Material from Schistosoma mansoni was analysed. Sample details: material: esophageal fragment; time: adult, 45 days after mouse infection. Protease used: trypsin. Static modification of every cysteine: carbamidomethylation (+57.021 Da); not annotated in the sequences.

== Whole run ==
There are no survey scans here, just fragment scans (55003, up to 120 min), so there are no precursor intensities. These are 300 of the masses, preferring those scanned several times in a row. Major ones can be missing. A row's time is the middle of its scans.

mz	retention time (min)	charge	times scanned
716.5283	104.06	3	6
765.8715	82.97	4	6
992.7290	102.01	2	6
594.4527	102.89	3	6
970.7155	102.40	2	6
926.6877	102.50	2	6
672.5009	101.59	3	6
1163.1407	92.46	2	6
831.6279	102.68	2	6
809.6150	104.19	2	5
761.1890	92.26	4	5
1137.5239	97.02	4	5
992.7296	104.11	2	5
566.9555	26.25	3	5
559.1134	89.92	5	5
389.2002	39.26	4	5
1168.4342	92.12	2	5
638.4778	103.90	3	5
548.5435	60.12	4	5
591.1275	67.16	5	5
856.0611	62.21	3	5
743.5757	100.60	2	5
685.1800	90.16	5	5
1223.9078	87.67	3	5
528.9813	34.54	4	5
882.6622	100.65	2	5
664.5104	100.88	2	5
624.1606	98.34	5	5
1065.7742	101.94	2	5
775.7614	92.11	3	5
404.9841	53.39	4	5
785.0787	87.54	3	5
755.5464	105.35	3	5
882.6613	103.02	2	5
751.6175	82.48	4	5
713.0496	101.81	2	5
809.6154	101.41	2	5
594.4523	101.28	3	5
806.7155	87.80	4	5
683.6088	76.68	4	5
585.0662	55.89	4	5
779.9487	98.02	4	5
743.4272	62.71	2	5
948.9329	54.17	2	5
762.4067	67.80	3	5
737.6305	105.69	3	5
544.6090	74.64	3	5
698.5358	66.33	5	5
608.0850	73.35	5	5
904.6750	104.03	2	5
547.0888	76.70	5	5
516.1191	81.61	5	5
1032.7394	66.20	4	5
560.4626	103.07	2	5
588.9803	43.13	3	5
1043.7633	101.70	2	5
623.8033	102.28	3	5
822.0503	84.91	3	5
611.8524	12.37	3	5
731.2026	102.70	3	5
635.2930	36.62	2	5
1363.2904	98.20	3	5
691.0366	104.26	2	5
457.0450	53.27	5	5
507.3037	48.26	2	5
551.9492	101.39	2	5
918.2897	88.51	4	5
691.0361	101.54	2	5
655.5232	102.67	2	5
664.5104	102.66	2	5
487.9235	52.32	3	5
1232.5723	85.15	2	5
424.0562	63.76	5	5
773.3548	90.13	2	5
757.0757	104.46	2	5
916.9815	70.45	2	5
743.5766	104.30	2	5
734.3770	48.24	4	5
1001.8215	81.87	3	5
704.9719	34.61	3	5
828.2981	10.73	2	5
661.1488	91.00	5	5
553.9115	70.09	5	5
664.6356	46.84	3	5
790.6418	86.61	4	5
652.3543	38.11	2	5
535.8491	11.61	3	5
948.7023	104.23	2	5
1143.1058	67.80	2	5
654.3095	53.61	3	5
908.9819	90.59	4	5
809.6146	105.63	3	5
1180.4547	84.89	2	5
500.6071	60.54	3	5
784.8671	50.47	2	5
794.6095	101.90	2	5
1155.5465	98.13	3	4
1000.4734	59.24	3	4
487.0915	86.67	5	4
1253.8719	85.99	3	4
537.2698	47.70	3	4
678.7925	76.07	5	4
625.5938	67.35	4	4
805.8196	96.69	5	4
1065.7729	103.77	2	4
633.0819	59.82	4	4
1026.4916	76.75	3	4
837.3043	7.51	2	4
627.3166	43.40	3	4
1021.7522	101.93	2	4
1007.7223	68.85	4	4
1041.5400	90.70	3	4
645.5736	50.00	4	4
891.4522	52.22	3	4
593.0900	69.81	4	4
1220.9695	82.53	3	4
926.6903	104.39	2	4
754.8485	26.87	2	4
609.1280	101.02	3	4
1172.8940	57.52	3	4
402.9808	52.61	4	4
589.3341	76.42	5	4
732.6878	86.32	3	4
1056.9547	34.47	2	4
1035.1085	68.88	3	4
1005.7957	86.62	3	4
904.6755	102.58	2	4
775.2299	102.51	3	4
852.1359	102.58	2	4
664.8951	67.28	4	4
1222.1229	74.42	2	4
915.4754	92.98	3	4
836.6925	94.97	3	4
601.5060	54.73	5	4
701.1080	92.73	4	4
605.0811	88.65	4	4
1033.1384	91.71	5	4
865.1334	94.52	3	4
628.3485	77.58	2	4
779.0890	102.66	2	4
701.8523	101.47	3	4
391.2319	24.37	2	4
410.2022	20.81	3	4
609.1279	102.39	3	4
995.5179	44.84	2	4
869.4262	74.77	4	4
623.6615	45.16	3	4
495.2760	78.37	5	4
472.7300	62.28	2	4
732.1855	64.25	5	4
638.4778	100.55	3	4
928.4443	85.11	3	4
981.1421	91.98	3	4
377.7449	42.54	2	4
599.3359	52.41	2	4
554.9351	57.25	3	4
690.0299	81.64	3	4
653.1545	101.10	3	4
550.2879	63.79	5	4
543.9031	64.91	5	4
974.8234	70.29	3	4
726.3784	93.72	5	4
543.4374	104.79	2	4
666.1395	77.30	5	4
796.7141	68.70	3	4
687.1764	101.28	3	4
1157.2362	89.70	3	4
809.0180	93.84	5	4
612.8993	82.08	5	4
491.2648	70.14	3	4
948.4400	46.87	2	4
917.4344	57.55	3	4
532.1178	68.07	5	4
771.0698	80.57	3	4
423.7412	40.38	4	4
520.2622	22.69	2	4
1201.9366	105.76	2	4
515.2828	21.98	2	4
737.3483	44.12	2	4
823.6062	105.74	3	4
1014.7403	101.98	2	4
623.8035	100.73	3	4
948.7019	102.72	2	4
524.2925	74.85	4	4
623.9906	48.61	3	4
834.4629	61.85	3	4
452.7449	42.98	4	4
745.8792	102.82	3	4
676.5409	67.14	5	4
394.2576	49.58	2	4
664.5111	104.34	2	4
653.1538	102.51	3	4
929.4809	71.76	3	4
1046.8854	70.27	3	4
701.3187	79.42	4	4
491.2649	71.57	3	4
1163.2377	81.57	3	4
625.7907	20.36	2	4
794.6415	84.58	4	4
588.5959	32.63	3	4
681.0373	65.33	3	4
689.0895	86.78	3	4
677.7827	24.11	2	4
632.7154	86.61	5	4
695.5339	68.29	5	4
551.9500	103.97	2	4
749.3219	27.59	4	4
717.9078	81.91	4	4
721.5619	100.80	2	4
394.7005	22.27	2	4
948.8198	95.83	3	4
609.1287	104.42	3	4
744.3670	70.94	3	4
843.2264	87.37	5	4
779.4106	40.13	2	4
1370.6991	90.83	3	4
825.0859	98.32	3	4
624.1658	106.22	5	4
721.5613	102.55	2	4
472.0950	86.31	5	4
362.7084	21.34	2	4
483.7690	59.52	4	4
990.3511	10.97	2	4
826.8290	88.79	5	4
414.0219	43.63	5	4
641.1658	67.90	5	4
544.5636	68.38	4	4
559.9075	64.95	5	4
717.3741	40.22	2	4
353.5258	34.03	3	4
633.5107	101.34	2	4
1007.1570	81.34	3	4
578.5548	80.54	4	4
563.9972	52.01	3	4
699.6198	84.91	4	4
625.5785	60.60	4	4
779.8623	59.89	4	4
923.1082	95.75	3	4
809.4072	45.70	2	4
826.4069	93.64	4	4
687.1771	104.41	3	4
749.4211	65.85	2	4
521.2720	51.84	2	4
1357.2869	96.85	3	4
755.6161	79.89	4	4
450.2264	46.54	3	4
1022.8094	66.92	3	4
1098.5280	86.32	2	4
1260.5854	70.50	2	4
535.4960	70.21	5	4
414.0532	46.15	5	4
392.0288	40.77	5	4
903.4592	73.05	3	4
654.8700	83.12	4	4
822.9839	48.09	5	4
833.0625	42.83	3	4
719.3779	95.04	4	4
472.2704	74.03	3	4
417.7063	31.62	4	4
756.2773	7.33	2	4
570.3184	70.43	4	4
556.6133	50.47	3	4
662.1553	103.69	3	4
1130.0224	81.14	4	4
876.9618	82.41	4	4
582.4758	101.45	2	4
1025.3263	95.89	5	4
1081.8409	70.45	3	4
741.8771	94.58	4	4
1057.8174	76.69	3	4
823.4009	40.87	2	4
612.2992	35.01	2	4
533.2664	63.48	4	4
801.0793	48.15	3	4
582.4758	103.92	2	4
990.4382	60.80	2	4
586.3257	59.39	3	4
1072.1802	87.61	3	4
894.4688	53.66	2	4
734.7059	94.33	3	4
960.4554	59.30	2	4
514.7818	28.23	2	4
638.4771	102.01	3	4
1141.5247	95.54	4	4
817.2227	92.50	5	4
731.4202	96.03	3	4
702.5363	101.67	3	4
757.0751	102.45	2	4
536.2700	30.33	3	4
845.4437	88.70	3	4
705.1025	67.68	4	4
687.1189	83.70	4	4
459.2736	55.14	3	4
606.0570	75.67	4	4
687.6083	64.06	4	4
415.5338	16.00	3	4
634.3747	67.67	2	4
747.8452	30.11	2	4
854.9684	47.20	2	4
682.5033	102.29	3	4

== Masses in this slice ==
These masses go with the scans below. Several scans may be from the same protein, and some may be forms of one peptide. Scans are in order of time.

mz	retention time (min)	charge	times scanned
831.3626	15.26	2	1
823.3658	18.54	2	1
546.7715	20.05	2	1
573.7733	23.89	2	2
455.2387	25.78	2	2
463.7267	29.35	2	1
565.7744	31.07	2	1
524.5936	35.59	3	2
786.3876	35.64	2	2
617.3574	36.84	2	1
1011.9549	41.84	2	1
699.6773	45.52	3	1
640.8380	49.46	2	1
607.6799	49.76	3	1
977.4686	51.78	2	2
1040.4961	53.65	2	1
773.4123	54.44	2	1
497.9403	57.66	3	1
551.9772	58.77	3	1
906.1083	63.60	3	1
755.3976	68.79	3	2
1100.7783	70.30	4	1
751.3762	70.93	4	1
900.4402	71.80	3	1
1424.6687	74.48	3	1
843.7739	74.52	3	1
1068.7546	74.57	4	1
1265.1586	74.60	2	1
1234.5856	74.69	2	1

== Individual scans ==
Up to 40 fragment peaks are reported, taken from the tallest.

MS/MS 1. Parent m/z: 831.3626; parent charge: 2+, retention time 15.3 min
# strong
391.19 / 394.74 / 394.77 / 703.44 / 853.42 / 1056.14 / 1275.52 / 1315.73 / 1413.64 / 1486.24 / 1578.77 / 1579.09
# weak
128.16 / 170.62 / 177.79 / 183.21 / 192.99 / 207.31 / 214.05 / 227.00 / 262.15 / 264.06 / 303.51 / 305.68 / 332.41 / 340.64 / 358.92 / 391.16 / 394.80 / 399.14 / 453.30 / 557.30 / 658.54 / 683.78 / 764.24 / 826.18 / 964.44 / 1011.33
Assignment: TM[Oxidation]GSSNSQPEHVESR
Confidence in the match: 90%
Protein: Coatomer subunit alpha (A0A5K4F234)
Labelled peaks:
- 262.15: y2
- 391.19: y3
- 853.42: y7
- 964.44: y8-NH3
- 1413.64: y13

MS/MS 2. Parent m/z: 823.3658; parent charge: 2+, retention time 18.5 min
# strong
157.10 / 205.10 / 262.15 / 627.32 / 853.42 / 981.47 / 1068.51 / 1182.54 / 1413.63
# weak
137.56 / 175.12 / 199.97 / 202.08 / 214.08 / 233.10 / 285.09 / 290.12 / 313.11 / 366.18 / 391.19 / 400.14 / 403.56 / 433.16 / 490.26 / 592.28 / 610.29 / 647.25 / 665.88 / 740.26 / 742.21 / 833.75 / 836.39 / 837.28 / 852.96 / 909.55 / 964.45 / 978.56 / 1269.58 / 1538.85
Against scan 1, this peptide measures about 15.99 Da lighter. Recurring here: that scan's y2, y3, y7 and y13.
Assignment: TMGSSNSQPEHVESR
Confidence in the match: 99%
Protein: Coatomer subunit alpha (A0A5K4F234)
Labelled peaks:
- 175.12: y1
- 202.08: int SN
- 205.10: a2
- 233.10: b2
- 262.15: y2
- 290.12: b3
- 366.18: int EHV
- 391.19: y3
- 490.26: y4
- 610.29: y5-NH3
- 627.32: y5
- 647.25: b7-H2O
- 836.39: y7-NH3
- 853.42: y7
- 964.45: y8-NH3
- 981.47: y8
- 1068.51: y9
- 1182.54: y10
- 1269.58: y11
- 1413.63: y13

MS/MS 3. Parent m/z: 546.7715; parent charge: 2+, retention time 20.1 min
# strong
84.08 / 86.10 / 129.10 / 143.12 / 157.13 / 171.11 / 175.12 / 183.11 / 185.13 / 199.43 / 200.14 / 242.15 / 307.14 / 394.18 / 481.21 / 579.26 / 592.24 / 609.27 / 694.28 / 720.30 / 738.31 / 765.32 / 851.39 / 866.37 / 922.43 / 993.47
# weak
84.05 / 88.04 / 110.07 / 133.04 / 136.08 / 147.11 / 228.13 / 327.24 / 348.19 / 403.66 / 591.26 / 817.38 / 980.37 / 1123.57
Assignment: VAAIEQSSCK
Confidence in the match: 99%
Protein: Putative thioredoxin-like protein (A0A3Q0KNS8)
Labelled peaks:
- 84.05: imm. E-H2O
- 84.08: imm. K-NH3
- 86.10: imm. L/I
- 129.10: y1-H2O
- 133.04: imm. C(cam)
- 143.12: a2
- 147.11: y1
- 157.13: int AI-CO
- 171.11: b2
- 185.13: int AI
- 242.15: b3
- 307.14: y2
- 394.18: y3
- 481.21: y4
- 591.26: y5-H2O
- 592.24: y5-NH3
- 609.27: y5
- 720.30: y6-H2O
- 738.31: y6
- 851.39: y7
- 922.43: y8
- 993.47: y9
Probably mixed in: NLTADACSNK (2+, m/z 547.25): b2 228.13, y3 348.19, y5 579.26, y6 694.28, y7 765.32, y8 866.37

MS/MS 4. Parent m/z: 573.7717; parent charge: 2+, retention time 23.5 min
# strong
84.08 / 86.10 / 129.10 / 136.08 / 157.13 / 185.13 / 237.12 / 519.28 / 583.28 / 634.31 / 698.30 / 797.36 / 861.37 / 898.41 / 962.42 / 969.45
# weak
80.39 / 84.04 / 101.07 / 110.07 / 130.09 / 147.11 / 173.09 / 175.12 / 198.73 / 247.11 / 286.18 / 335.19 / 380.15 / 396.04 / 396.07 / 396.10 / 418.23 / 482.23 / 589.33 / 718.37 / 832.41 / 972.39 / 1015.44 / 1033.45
Assignment: LATYDTM[Oxidation]TSK
Confidence in the match: 99%
Protein: Putative thioredoxin-like protein (A0A3Q0KNS8)
Labelled peaks:
- 84.08: imm. K-NH3
- 86.10: imm. L/I
- 129.10: y1-H2O
- 130.09: y1-NH3
- 136.08: imm. Y
- 147.11: y1
- 157.13: a2
- 173.09: int AT
- 185.13: b2
- 286.18: b3
- 335.19: y3
- 380.15: int TYD
- 418.23: y4-CH4SO
- 482.23: y4
- 519.28: y5-CH4SO
- 583.28: y5
- 634.31: y6-CH4SO
- 698.30: y6
- 797.36: y7-CH4SO
- 861.37: y7
- 898.41: y8-CH4SO
- 962.42: y8
- 969.45: y9-CH4SO
- 1015.44: y9-H2O
- 1033.45: y9

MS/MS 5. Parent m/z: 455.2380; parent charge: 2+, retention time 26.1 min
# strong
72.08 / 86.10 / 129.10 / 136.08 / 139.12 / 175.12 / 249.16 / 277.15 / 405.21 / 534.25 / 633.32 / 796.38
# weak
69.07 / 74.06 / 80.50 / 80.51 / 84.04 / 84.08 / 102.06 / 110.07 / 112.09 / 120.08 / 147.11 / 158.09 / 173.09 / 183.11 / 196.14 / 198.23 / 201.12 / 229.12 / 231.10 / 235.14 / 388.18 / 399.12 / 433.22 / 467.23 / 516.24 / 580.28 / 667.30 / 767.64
Assignment: IYVETER
Confidence in the match: 99%
Protein: Proteasome regulatory subunit-related (G4LX66)
Labelled peaks:
- 72.08: imm. V
- 74.06: imm. T
- 84.04: imm. E-H2O
- 86.10: imm. L/I
- 102.06: imm. E
- 112.09: imm. R-NH3
- 136.08: imm. Y
- 158.09: y1-NH3
- 175.12: y1
- 201.12: int VE-CO
- 229.12: int VE
- 231.10: int ET
- 249.16: a2
- 277.15: b2
- 388.18: y3-NH3
- 405.21: y3
- 516.24: y4-H2O
- 534.25: y4
- 633.32: y5
- 796.38: y6

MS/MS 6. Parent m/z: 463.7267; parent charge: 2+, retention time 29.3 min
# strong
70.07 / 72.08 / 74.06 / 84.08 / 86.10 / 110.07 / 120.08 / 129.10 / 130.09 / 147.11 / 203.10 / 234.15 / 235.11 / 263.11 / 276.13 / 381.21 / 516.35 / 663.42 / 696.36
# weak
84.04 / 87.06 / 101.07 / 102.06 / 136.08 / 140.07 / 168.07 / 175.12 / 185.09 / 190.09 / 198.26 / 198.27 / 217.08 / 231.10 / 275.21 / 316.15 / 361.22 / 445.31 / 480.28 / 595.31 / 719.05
Assignment: TETDVFSK
Confidence in the match: 99%
Protein: Proteasome regulatory subunit-related (G4LX66)
Labelled peaks:
- 72.08: imm. V
- 74.06: a1
- 84.04: imm. E-H2O
- 84.08: imm. K-NH3
- 102.06: imm. E
- 120.08: imm. F
- 129.10: y1-H2O
- 130.09: y1-NH3
- 147.11: y1
- 203.10: a2
- 231.10: b2
- 234.15: y2
- 316.15: int TDV
- 381.21: y3
- 480.28: y4
- 595.31: y5
- 696.36: y6

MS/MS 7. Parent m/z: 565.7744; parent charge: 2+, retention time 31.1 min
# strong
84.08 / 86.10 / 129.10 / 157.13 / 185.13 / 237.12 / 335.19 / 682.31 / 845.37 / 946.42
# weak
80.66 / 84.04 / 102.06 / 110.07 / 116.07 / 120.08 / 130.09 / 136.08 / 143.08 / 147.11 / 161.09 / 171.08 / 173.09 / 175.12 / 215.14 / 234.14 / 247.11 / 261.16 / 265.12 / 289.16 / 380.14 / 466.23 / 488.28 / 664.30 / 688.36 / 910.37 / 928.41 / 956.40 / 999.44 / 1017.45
Against scan 4, the neutral mass is about 15.99 Da lighter. Shared peaks include that scan's b2, y1 and y3. Shifted by that mass: scan 4's y4 to 466.23, y6 to 682.31, y7 to 845.37, y8 to 946.42, y9 to 1017.45.
Assignment: LATYDTMTSK
Confidence in the match: 99%
Protein: Putative thioredoxin-like protein (A0A3Q0KNS8)
Labelled peaks:
- 84.08: imm. K-NH3
- 86.10: imm. L/I
- 129.10: y1-H2O
- 130.09: y1-NH3
- 136.08: imm. Y
- 147.11: y1
- 157.13: a2
- 173.09: int AT
- 185.13: b2
- 234.14: y2
- 237.12: int TY-CO
- 247.11: int TY-H2O
- 265.12: int TY
- 335.19: y3
- 380.14: int TYD
- 466.23: y4
- 664.30: y6-H2O
- 682.31: y6
- 845.37: y7
- 928.41: y8-H2O
- 946.42: y8
- 999.44: y9-H2O
- 1017.45: y9

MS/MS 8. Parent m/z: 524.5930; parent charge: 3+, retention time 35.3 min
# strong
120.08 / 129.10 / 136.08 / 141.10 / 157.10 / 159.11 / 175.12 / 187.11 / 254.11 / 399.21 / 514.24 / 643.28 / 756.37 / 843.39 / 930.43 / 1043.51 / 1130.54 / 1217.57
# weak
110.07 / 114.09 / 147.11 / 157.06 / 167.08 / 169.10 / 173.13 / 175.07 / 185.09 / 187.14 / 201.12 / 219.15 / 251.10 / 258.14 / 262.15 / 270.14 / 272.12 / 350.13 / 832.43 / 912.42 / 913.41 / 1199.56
Assignment: SVAPSSLSSIEDHSR
Confidence in the match: 99%
Protein: Coatomer subunit alpha (A0A5K4F234)
Labelled peaks:
- 110.07: imm. H
- 157.06: int SS-H2O
- 157.10: int PS-CO
- 159.11: a2
- 167.08: int PS-H2O
- 169.10: b2-H2O
- 173.13: int SL-CO
- 175.07: int SS
- 175.12: y1
- 185.09: int PS
- 187.11: b2
- 201.12: int SL
- 254.11: int PSS-H2O
- 258.14: b3
- 262.15: y2
- 272.12: int PSS
- 399.21: y3
- 514.24: y4
- 643.28: y5
- 756.37: y6
- 843.39: y7
- 912.42: y8-H2O
- 913.41: y8-NH3
- 930.43: y8
- 1043.51: y9
- 1130.54: y10
- 1199.56: y11-H2O
- 1217.57: y11

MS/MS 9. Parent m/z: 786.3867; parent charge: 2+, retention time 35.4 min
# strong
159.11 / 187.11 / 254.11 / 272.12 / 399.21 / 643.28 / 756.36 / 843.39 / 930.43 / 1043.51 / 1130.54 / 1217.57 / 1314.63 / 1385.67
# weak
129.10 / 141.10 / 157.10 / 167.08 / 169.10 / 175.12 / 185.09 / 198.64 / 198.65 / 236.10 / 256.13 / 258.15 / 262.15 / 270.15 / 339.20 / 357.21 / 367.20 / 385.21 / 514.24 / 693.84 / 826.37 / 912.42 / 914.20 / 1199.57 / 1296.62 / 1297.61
Same neutral mass as scan 8, in a different charge state and at about the same time. Shared peaks include that scan's y4, y5, y6, y7, y8, y9, y10 and y11.
Assignment: SVAPSSLSSIEDHSR
Confidence in the match: 99%
Protein: Coatomer subunit alpha (A0A5K4F234)
Labelled peaks:
- 157.10: int PS-CO
- 159.11: a2
- 167.08: int PS-H2O
- 169.10: b2-H2O
- 175.12: y1
- 185.09: int PS
- 187.11: b2
- 254.11: int PSS-H2O
- 256.13: int APS
- 258.15: b3
- 262.15: y2
- 272.12: int PSS
- 385.21: int PSSL
- 399.21: y3
- 514.24: y4
- 643.28: y5
- 756.36: y6
- 826.37: y7-NH3
- 843.39: y7
- 912.42: y8-H2O
- 930.43: y8
- 1043.51: y9
- 1130.54: y10
- 1199.57: y11-H2O
- 1217.57: y11
- 1296.62: y12-H2O
- 1297.61: y12-NH3
- 1314.63: y12
- 1385.67: y13

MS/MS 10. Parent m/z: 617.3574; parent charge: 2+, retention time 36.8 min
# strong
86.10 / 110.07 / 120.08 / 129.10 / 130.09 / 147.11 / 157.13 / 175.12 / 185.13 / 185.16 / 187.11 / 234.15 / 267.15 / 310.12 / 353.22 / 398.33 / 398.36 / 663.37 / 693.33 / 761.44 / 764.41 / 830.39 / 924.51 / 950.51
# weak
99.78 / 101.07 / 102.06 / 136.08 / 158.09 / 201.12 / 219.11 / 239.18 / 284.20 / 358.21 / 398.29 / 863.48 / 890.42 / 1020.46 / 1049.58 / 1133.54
Assignment: ALVSVTSTVQTK
Confidence in the match: 99%
Protein: AP-1 complex subunit gamma (A0A3Q0KJ72)
Labelled peaks:
- 86.10: imm. L/I
- 101.07: imm. Q
- 129.10: y1-H2O
- 130.09: y1-NH3
- 147.11: y1
- 157.13: a2
- 185.13: b2
- 187.11: int VS
- 201.12: int VT
- 284.20: b3
- 353.22: b4-H2O
- 358.21: y3-H2O
- 663.37: y6
- 764.41: y7
- 863.48: y8
- 950.51: y9
- 1049.58: y10

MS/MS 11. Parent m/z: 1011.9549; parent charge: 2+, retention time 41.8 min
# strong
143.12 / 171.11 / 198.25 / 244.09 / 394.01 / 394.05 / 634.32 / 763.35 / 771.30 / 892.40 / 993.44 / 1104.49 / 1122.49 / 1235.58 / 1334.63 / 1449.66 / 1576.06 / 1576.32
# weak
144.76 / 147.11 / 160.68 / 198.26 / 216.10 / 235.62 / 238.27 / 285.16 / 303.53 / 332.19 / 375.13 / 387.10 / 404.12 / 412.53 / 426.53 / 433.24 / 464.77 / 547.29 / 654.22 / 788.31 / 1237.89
Assignment: GINECDVIETEESNTGGAK
Confidence in the match: 99%
Protein: AP-1 complex subunit gamma (A0A3Q0KJ72)
Labelled peaks:
- 143.12: a2
- 147.11: y1
- 171.11: b2
- 216.10: int NT
- 244.09: int NE
- 285.16: b3
- 332.19: y4
- 375.13: int CDV
- 404.12: int NEC
- 433.24: y5
- 547.29: y6
- 634.32: y7
- 763.35: y8
- 771.30: b7-NH3
- 788.31: b7
- 892.40: y9
- 993.44: y10
- 1104.49: y11-H2O
- 1122.49: y11
- 1235.58: y12
- 1334.63: y13
- 1449.66: y14

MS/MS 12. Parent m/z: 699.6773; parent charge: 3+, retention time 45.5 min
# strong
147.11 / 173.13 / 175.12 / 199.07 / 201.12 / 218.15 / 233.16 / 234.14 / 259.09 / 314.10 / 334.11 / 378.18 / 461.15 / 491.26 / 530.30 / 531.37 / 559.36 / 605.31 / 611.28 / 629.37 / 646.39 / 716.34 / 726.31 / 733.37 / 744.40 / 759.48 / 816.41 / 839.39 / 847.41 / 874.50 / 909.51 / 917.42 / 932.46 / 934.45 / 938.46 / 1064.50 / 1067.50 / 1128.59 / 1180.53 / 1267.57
Assignment: KVAFISIDCESNQNLCAK
Confidence in the match: 99%
Protein: Putative thioredoxin-like protein (A0A3Q0KNS8)
Labelled peaks:
- 147.11: y1
- 201.12: y2-NH3
- 218.15: y2
- 378.18: y3
- 491.26: y4
- 531.37: a5
- 559.36: b5
- 605.31: y5
- 646.39: b6
- 716.34: y6-NH3
- 733.37: y6
- 759.48: b7
- 847.41: y7
- 874.50: b8
- 917.42: y8-NH3

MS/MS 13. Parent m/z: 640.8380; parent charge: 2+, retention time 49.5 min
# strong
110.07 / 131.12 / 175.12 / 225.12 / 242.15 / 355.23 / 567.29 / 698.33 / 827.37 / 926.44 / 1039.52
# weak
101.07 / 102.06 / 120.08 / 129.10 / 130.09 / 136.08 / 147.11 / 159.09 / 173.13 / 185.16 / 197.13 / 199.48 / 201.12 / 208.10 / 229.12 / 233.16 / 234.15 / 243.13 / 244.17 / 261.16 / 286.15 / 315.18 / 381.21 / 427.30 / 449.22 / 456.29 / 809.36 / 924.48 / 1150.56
Assignment: LQLVEMTYQR
Confidence in the match: 99%
Protein: Coatomer subunit alpha (A0A5K4F234)
Labelled peaks:
- 101.07: imm. Q
- 102.06: imm. E
- 136.08: imm. Y
- 175.12: y1
- 201.12: int VE-CO
- 225.12: b2-NH3
- 229.12: int VE
- 242.15: b2
- 286.15: y2-NH3
- 355.23: b3
- 449.22: y3-NH3
- 567.29: y4
- 698.33: y5
- 809.36: y6-H2O
- 827.37: y6
- 926.44: y7
- 1039.52: y8
- 1150.56: y9-NH3

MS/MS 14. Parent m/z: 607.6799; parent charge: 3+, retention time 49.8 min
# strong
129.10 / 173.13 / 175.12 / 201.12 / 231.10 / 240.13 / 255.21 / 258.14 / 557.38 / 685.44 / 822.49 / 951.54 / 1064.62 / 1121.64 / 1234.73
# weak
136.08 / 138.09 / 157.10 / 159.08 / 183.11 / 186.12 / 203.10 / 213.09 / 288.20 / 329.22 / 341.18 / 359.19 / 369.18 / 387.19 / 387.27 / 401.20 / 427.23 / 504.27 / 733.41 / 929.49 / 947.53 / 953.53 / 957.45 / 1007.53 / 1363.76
Assignment: VTGVTEIGIEHQGLVIR
Confidence in the match: 98%
Protein: Coatomer subunit alpha (A0A5K4F234)
Labelled peaks:
- 129.10: int GV-CO
- 157.10: int GV
- 159.08: int TG
- 173.13: a2
- 175.12: y1
- 183.11: b2-H2O
- 201.12: b2
- 203.10: int TE-CO
- 213.09: int TE-H2O
- 231.10: int TE
- 240.13: b3-H2O
- 258.14: b3
- 288.20: y2
- 359.19: int TGVT
- 387.19: int GVTE
- 387.27: y3
- 401.20: int TEIG
- 557.38: y5
- 685.44: y6
- 822.49: y7
- 951.54: y8
- 1064.62: y9
- 1121.64: y10
- 1234.73: y11
- 1363.76: y12

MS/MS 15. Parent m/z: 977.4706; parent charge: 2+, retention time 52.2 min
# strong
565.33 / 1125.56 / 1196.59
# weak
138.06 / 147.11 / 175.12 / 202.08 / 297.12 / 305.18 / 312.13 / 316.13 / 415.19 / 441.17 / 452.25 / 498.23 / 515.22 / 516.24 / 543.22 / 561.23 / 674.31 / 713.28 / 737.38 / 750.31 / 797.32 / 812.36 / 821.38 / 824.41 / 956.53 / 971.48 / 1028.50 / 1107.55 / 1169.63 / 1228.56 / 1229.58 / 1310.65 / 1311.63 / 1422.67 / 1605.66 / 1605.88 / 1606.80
Assignment: VSNNTQNAPGFSGDLFGTK
Confidence in the match: 99%
Protein: AP-1 complex subunit gamma (A0A3Q0KJ72)
Labelled peaks:
- 147.11: y1
- 202.08: int SN
- 305.18: y3
- 316.13: int SNN
- 415.19: b4
- 452.25: y4
- 498.23: b5-H2O
- 516.24: b5
- 561.23: int PGFSGD
- 565.33: y5
- 737.38: y7
- 812.36: b8-NH3
- 824.41: y8
- 971.48: y9
- 1028.50: y10
- 1107.55: y11-H2O
- 1125.56: y11
- 1196.59: y12
- 1310.65: y13

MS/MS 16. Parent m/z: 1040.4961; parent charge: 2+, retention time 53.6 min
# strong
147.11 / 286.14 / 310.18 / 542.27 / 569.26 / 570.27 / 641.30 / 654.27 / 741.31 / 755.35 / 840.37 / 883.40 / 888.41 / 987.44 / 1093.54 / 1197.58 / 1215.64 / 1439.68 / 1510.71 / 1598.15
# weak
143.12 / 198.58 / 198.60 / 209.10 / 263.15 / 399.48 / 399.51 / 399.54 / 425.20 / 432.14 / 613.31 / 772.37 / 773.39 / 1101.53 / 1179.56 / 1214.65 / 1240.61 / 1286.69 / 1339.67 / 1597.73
Assignment: GIDFHANQPLFVSGGDDYK
Confidence in the match: 99%
Protein: Coatomer subunit alpha (A0A5K4F234)
Labelled peaks:
- 143.12: a2
- 147.11: y1
- 209.10: int HA
- 286.14: b3
- 310.18: y2
- 425.20: y3
- 542.27: a5
- 570.27: b5
- 613.31: a6
- 641.30: b6
- 654.27: y6
- 741.31: y7
- 755.35: b7
- 840.37: y8
- 883.40: b8
- 987.44: y9
- 1093.54: b10
- 1179.56: y11-H2O
- 1197.58: y11
- 1240.61: b11
- 1339.67: b12
- 1439.68: y13
- 1510.71: y14

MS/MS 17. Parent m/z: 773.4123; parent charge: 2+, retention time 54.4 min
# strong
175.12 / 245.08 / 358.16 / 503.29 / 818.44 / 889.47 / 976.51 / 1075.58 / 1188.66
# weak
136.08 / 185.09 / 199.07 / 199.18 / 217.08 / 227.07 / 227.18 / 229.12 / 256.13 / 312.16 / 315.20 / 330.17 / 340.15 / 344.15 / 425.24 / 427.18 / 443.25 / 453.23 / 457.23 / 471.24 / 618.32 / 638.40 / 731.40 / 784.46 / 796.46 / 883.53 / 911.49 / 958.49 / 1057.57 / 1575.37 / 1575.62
Assignment: EDLIVSASLDQTVR
Confidence in the match: 99%
Protein: Coatomer subunit alpha (A0A5K4F234)
Labelled peaks:
- 175.12: y1
- 199.18: int LI-CO
- 217.08: a2
- 227.07: b2-H2O
- 227.18: int LI
- 229.12: int DL
- 245.08: b2
- 330.17: a3
- 340.15: b3-H2O
- 358.16: b3
- 443.25: a4
- 453.23: b4-H2O
- 471.24: b4
- 503.29: y4
- 618.32: y5
- 731.40: y6
- 818.44: y7
- 889.47: y8
- 958.49: y9-H2O
- 976.51: y9
- 1075.58: y10
- 1188.66: y11

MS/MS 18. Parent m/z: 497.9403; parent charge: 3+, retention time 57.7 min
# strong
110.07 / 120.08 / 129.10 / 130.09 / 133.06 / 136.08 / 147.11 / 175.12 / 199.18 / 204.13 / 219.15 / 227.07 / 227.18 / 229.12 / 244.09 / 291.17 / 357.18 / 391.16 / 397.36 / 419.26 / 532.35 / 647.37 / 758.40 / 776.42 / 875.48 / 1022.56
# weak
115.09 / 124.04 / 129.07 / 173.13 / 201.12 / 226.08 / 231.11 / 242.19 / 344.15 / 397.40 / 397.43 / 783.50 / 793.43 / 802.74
Assignment: LLDQFVEDLKSGK
Confidence in the match: 99%
Protein: Putative thioredoxin-like protein (A0A3Q0KNS8)
Labelled peaks:
- 120.08: imm. F
- 129.10: y1-H2O
- 130.09: y1-NH3
- 147.11: y1
- 199.18: a2
- 201.12: int LD-CO
- 204.13: y2
- 227.18: b2
- 229.12: int LD
- 242.19: int LK
- 244.09: int DQ
- 291.17: y3
- 344.15: int VED
- 357.18: int LDQ
- 391.16: int DQF
- 419.26: y4
- 532.35: y5
- 647.37: y6
- 758.40: y7-H2O
- 776.42: y7
- 875.48: y8
- 1022.56: y9

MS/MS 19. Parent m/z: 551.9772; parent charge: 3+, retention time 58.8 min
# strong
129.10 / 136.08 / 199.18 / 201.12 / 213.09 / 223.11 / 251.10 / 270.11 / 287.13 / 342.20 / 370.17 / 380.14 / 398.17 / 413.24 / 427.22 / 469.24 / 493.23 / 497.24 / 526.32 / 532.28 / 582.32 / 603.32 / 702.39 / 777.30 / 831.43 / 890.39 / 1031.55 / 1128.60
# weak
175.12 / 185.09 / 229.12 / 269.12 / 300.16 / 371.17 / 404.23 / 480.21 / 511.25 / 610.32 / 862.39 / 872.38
Assignment: LLDLAPSIEVAQQTR
Confidence in the match: 98%
Protein: Coatomer subunit alpha (A0A5K4F234)
Labelled peaks:
- 175.12: y1
- 199.18: a2
- 300.16: int DLA
- 342.20: b3
- 404.23: y3
- 413.24: int LDLA
- 427.22: int PSIE
- 526.32: b5
- 532.28: y4
- 603.32: y5
- 702.39: y6
- 831.43: y7
- 1031.55: y9
- 1128.60: y10

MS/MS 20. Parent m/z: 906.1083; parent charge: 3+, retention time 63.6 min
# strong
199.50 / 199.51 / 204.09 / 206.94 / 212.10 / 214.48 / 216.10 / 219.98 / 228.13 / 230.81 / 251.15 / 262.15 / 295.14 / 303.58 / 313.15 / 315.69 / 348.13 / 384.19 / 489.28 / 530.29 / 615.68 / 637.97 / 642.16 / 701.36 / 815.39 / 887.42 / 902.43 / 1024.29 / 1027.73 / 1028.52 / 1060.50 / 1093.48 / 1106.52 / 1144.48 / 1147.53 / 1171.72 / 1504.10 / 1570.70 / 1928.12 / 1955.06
Assignment: GGLLDCM[Oxidation]PVLPTNALSGTSNPDNLSR at M+1
Confidence in the match: 60%
Close rivals: GGLLDCMP[Oxidation]VLPTNALSGTSNPDNLSR at M+1 15%; GGLLDCMPVLP[Oxidation]TNALSGTSNPDNLSR at M+1 15%
The fragments leave the site open.
Protein: AP-1 complex subunit gamma (A0A3Q0KJ72)
Labelled peaks, taking the likeliest candidate:
- 228.13: b3
- 262.15: y2
- 295.14: int PTN-H2O
- 313.15: int PTN
- 384.19: int PTNA
- 489.28: y4
- 701.36: y6
- 815.39: y7
- 902.43: y8
- 1060.50: y10
- 1147.53: y11

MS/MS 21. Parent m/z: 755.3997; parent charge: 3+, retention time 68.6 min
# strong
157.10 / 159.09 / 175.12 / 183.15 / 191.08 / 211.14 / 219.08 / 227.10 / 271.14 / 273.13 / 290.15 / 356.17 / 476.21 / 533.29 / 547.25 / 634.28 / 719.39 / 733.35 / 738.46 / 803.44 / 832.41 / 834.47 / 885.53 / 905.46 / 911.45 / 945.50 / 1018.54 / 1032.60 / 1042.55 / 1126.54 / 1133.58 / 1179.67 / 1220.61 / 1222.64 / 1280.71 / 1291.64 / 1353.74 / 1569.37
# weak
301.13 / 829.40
Assignment: GVNWVAFHPTLPIVVSAADDR
Confidence in the match: 99%
Protein: Coatomer subunit alpha (A0A5K4F234)
Labelled peaks:
- 157.10: b2
- 159.09: imm. W
- 175.12: y1
- 183.15: int LP-CO
- 211.14: int LP
- 271.14: b3
- 273.13: int NW-CO
- 290.15: y2
- 301.13: int NW
- 356.17: int AFH
- 476.21: y4
- 547.25: y5
- 634.28: y6
- 733.35: y7
- 832.41: y8
- 911.45: b8
- 945.50: y9
- 1042.55: y10
- 1222.64: b11
- 1353.74: y13
Probably mixed in: GVQPANEPIGHFYLSQTFFFPQIRPK (4+, m/z 755.40): y6 738.46, y7 885.53, y8 1032.60, y9 1179.67, y10 1280.71

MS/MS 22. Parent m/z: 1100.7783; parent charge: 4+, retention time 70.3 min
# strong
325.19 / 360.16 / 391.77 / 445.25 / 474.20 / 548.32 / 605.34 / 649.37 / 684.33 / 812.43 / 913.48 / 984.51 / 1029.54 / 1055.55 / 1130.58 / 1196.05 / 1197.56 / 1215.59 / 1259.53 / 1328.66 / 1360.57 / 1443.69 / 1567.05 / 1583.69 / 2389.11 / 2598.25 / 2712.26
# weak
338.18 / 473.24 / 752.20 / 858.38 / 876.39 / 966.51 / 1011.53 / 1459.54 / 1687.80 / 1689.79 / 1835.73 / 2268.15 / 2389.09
Assignment: KILQACESVTPNEDSHTLSYDPLNPFDICAATYTPIYR
Confidence in the match: 90%
Protein: Coatomer subunit alpha (A0A5K4F234)
Labelled peaks:
- 325.19: y5^2
- 338.18: y2
- 360.16: int PFD
- 473.24: int PFDI
- 474.20: int NPFD
- 548.32: y4
- 649.37: y5
- 684.33: int PLNPFD
- 812.43: y6
- 913.48: y7
- 966.51: y8-H2O
- 984.51: y8
- 1011.53: b9-H2O
- 1029.54: b9
- 1055.55: y9
- 1130.58: b10
- 1197.56: y10-H2O
- 1215.59: y10
- 1328.66: y11
- 1443.69: y12
- 1687.80: y14
- 2389.09: b21

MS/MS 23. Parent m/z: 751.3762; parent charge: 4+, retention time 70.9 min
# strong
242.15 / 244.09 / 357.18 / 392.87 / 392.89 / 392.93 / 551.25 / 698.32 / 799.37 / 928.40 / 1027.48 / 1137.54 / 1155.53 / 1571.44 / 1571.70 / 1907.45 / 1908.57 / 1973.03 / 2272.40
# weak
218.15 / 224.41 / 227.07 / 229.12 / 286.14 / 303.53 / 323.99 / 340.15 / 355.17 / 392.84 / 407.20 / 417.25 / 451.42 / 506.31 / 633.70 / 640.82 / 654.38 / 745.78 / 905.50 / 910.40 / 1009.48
Assignment: IKESHGDIEGAAAVLQDLQVETFGSMEK
Confidence in the match: 90%
Protein: Proteasome regulatory subunit-related (G4LX66)
Labelled peaks:
- 242.15: int AAV
- 286.14: int GDI
- 357.18: int LQD
- 407.20: y3
- 551.25: y5
- 698.32: y6
- 799.37: y7
- 910.40: y8-H2O
- 928.40: y8
- 1009.48: b9
- 1027.48: y9
- 1137.54: b11
- 1155.53: y10

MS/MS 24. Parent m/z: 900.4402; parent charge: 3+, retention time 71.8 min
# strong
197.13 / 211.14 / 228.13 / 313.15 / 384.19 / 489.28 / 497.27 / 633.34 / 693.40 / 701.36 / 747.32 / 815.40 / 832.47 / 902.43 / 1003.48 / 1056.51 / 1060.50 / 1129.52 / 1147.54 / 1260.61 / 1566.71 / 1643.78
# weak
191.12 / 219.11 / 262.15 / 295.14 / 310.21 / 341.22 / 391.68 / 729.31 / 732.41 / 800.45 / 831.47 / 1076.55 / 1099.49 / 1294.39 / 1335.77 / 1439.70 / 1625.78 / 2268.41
Assignment: GGLLDCMPVLPTNALSGTSNPDNLSR
Confidence in the match: 99%
Protein: AP-1 complex subunit gamma (A0A3Q0KJ72)
Labelled peaks:
- 197.13: int PV
- 211.14: int LP
- 228.13: b3
- 262.15: y2
- 295.14: int PTN-H2O
- 310.21: int PVL
- 313.15: int PTN
- 341.22: b4
- 384.19: int PTNA
- 489.28: y4
- 497.27: int PTNAL
- 701.36: y6
- 729.31: b7-H2O
- 747.32: b7
- 815.40: y7
- 902.43: y8
- 1003.48: y9
- 1056.51: b10
- 1060.50: y10
- 1129.52: y11-H2O
- 1147.54: y11
- 1260.61: y12
- 1439.70: b14
- 1625.78: y16-H2O
- 1643.78: y16

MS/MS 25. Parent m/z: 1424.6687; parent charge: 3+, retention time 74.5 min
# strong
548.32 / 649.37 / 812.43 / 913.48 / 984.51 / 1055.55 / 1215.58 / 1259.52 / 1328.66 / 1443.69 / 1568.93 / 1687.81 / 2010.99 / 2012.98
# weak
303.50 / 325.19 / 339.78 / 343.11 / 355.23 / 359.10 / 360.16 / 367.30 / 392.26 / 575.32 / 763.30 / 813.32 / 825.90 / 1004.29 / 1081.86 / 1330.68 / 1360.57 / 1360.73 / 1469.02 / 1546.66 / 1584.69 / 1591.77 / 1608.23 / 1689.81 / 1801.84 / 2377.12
Against scan 22, the neutral mass is about 128.10 Da lighter. Shared peaks include that scan's y6, y7, y8, y9, y10, y11, y12 and y14.
Assignment: ILQACESVTPNEDSHTLSYDPLNPFDICAATYTPIYR
Confidence in the match: 90%
Protein: Coatomer subunit alpha (A0A5K4F234)
Labelled peaks:
- 325.19: y5^2
- 355.23: b3
- 360.16: int PFD
- 548.32: y4
- 649.37: y5
- 812.43: y6
- 913.48: y7
- 984.51: y8
- 1055.55: y9
- 1215.58: y10
- 1328.66: y11
- 1443.69: y12
- 1687.81: y14
- 1801.84: y15
- 2377.12: y20

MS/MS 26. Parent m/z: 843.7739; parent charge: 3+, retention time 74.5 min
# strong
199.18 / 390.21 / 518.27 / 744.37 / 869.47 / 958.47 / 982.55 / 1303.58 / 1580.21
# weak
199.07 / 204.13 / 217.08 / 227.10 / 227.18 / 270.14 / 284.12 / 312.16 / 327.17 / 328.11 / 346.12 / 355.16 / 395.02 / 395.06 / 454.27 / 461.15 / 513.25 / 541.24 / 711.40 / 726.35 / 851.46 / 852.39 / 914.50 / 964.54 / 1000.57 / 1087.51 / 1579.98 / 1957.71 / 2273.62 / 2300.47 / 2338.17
Assignment: LIGTSVASASLLLDTEDVPEGAWGK
Confidence in the match: 90%
Protein: Coatomer subunit alpha (A0A5K4F234)
Labelled peaks:
- 199.07: int DT-H2O
- 199.18: a2
- 204.13: y2
- 217.08: int DT
- 227.10: int PE
- 227.18: b2
- 284.12: int PEG
- 312.16: int DVP
- 328.11: int DTE-H2O
- 346.12: int DTE
- 355.16: int PEGA
- 390.21: y3
- 454.27: b5-H2O
- 461.15: int DTED
- 518.27: y5
- 541.24: int PEGAW
- 711.40: b8-H2O
- 726.35: y7-H2O
- 744.37: y7
- 869.47: b10-H2O
- 958.47: y9
- 982.55: b11-H2O
- 1000.57: b11
- 1087.51: y10
- 1303.58: y12

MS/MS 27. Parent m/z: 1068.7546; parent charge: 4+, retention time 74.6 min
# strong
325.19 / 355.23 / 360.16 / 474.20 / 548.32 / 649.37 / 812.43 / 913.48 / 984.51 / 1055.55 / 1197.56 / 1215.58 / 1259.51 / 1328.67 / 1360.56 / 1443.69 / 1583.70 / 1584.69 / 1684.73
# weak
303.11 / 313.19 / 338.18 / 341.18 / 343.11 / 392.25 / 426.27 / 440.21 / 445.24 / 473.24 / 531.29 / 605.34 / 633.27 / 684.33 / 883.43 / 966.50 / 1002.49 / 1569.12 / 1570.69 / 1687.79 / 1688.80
The same neutral mass as scan 25, at another charge and at about the same time. Shared peaks include that scan's y5^2, y6, y7, y8, y9, y10, y11 and y12.
Assignment: ILQACESVTPNEDSHTLSYDPLNPFDICAATYTPIYR
Confidence in the match: 90%
Protein: Coatomer subunit alpha (A0A5K4F234)
Labelled peaks:
- 313.19: int LQA
- 325.19: y5^2
- 338.18: y2
- 355.23: b3
- 360.16: int PFD
- 426.27: b4
- 440.21: int DPLN
- 473.24: int PFDI
- 474.20: int NPFD
- 531.29: y4-NH3
- 548.32: y4
- 633.27: int PFDIC
- 649.37: y5
- 684.33: int PLNPFD
- 812.43: y6
- 883.43: b8-H2O
- 913.48: y7
- 966.50: y8-H2O
- 984.51: y8
- 1002.49: b9
- 1055.55: y9
- 1215.58: y10
- 1328.67: y11
- 1443.69: y12

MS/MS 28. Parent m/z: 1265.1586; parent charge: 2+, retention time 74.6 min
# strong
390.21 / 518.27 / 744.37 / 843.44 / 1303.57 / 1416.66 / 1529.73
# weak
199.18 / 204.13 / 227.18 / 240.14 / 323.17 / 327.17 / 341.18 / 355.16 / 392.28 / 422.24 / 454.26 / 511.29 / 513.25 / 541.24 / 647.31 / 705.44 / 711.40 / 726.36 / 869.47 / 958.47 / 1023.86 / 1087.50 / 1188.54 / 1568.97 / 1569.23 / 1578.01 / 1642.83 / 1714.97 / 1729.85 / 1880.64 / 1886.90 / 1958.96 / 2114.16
The same neutral mass as scan 26, in a different charge state and at about the same time. Shared peaks include that scan's b2, y2, y3, y5, y7, y9, y10 and y12.
Assignment: LIGTSVASASLLLDTEDVPEGAWGK
Confidence in the match: 99%
Protein: Coatomer subunit alpha (A0A5K4F234)
Labelled peaks:
- 199.18: a2
- 204.13: y2
- 227.18: b2
- 355.16: int PEGA
- 390.21: y3
- 454.26: b5-H2O
- 518.27: y5
- 541.24: int PEGAW
- 647.31: y6
- 711.40: b8-H2O
- 726.36: y7-H2O
- 744.37: y7
- 843.44: y8
- 869.47: b10-H2O
- 958.47: y9
- 1087.50: y10
- 1188.54: y11
- 1303.57: y12
- 1416.66: y13
- 1529.73: y14
- 1642.83: y15
- 1729.85: y16
- 1958.96: y19

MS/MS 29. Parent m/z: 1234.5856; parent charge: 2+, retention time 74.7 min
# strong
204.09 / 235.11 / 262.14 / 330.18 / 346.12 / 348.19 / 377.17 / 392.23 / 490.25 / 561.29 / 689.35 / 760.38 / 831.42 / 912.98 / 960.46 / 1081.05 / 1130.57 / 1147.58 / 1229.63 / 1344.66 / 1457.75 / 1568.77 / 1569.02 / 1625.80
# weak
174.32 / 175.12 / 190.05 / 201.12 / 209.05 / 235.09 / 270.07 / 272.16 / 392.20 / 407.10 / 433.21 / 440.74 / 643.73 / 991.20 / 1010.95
Assignment: FSLAMDCGQLDVGLEAAQALDDK at M+1
Confidence in the match: 99%
Protein: Coatomer subunit alpha (A0A5K4F234)
Labelled peaks:
- 201.12: int SL
- 235.11: b2
- 262.14: y2
- 272.16: int SLA
- 330.18: b3-H2O
- 346.12: int CGQ
- 348.19: b3
- 377.17: y3
- 407.10: int MDC
- 490.25: y4
- 561.29: y5
- 689.35: y6
- 760.38: y7
- 831.42: y8
- 960.46: y9
- 1130.57: y11
- 1229.63: y12
- 1344.66: y13
- 1457.75: y14
- 1568.77: y15-NH3
- 1625.80: y16-NH3

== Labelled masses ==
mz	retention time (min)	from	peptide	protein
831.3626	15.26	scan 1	TM[Oxidation]GSSNSQPEHVESR	Coatomer subunit alpha (A0A5K4F234)
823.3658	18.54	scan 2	TMGSSNSQPEHVESR	Coatomer subunit alpha (A0A5K4F234)
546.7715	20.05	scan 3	VAAIEQSSCK	Putative thioredoxin-like protein (A0A3Q0KNS8)
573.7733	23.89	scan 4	LATYDTM[Oxidation]TSK	Putative thioredoxin-like protein (A0A3Q0KNS8)
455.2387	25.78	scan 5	IYVETER	Proteasome regulatory subunit-related (G4LX66)
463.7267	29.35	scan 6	TETDVFSK	Proteasome regulatory subunit-related (G4LX66)
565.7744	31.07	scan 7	LATYDTMTSK	Putative thioredoxin-like protein (A0A3Q0KNS8)
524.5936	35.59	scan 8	SVAPSSLSSIEDHSR	Coatomer subunit alpha (A0A5K4F234)
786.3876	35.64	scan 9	SVAPSSLSSIEDHSR	Coatomer subunit alpha (A0A5K4F234)
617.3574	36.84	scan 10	ALVSVTSTVQTK	AP-1 complex subunit gamma (A0A3Q0KJ72)
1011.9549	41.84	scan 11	GINECDVIETEESNTGGAK	AP-1 complex subunit gamma (A0A3Q0KJ72)
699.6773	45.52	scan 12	KVAFISIDCESNQNLCAK	Putative thioredoxin-like protein (A0A3Q0KNS8)
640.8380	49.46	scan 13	LQLVEMTYQR	Coatomer subunit alpha (A0A5K4F234)
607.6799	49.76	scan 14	VTGVTEIGIEHQGLVIR	Coatomer subunit alpha (A0A5K4F234)
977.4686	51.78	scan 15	VSNNTQNAPGFSGDLFGTK	AP-1 complex subunit gamma (A0A3Q0KJ72)
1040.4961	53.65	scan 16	GIDFHANQPLFVSGGDDYK	Coatomer subunit alpha (A0A5K4F234)
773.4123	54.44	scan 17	EDLIVSASLDQTVR	Coatomer subunit alpha (A0A5K4F234)
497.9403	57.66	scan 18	LLDQFVEDLKSGK	Putative thioredoxin-like protein (A0A3Q0KNS8)
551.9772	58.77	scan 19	LLDLAPSIEVAQQTR	Coatomer subunit alpha (A0A5K4F234)
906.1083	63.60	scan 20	GGLLDCM[Oxidation]PVLPTNALSGTSNPDNLSR at M+1 (site uncertain)	AP-1 complex subunit gamma (A0A3Q0KJ72)
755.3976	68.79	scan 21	GVNWVAFHPTLPIVVSAADDR	Coatomer subunit alpha (A0A5K4F234)
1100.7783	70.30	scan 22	KILQACESVTPNEDSHTLSYDPLNPFDICAATYTPIYR	Coatomer subunit alpha (A0A5K4F234)
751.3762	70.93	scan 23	IKESHGDIEGAAAVLQDLQVETFGSMEK	Proteasome regulatory subunit-related (G4LX66)
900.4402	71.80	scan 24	GGLLDCMPVLPTNALSGTSNPDNLSR	AP-1 complex subunit gamma (A0A3Q0KJ72)
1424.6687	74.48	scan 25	ILQACESVTPNEDSHTLSYDPLNPFDICAATYTPIYR	Coatomer subunit alpha (A0A5K4F234)
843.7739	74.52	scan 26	LIGTSVASASLLLDTEDVPEGAWGK	Coatomer subunit alpha (A0A5K4F234)
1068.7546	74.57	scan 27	ILQACESVTPNEDSHTLSYDPLNPFDICAATYTPIYR	Coatomer subunit alpha (A0A5K4F234)
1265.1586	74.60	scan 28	LIGTSVASASLLLDTEDVPEGAWGK	Coatomer subunit alpha (A0A5K4F234)
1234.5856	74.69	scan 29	FSLAMDCGQLDVGLEAAQALDDK at M+1	Coatomer subunit alpha (A0A5K4F234)

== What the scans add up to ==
- Scans 1, 2, 8, 9, 13, 14, 16, 17, 19, 21, 22, 25, 26, 27, 28 and 29: 12 peptides of Coatomer subunit alpha (A0A5K4F234). These scans cover residues 58-76, 149-162, 173-187, 228-248, 432-446, 685-707, 723-732, 898-922, 1209-1261 and 1286-1302 of its 1306 residues.
- Scans 3, 4, 7, 12 and 18: 4 peptides of Putative thioredoxin-like protein (A0A3Q0KNS8). These scans cover residues 76-93, 181-190, 204-213 and 340-352 of its 404 residues.
- Scans 5, 6 and 23: 3 peptides of Proteasome regulatory subunit-related (G4LX66). These scans cover residues 129-135, 145-172 and 323-330 of its 445 residues.
- Scans 10, 11, 15, 20 and 24: 4 peptides of AP-1 complex subunit gamma (A0A3Q0KJ72). These scans cover residues 513-524, 580-624 and 681-699 of its 857 residues.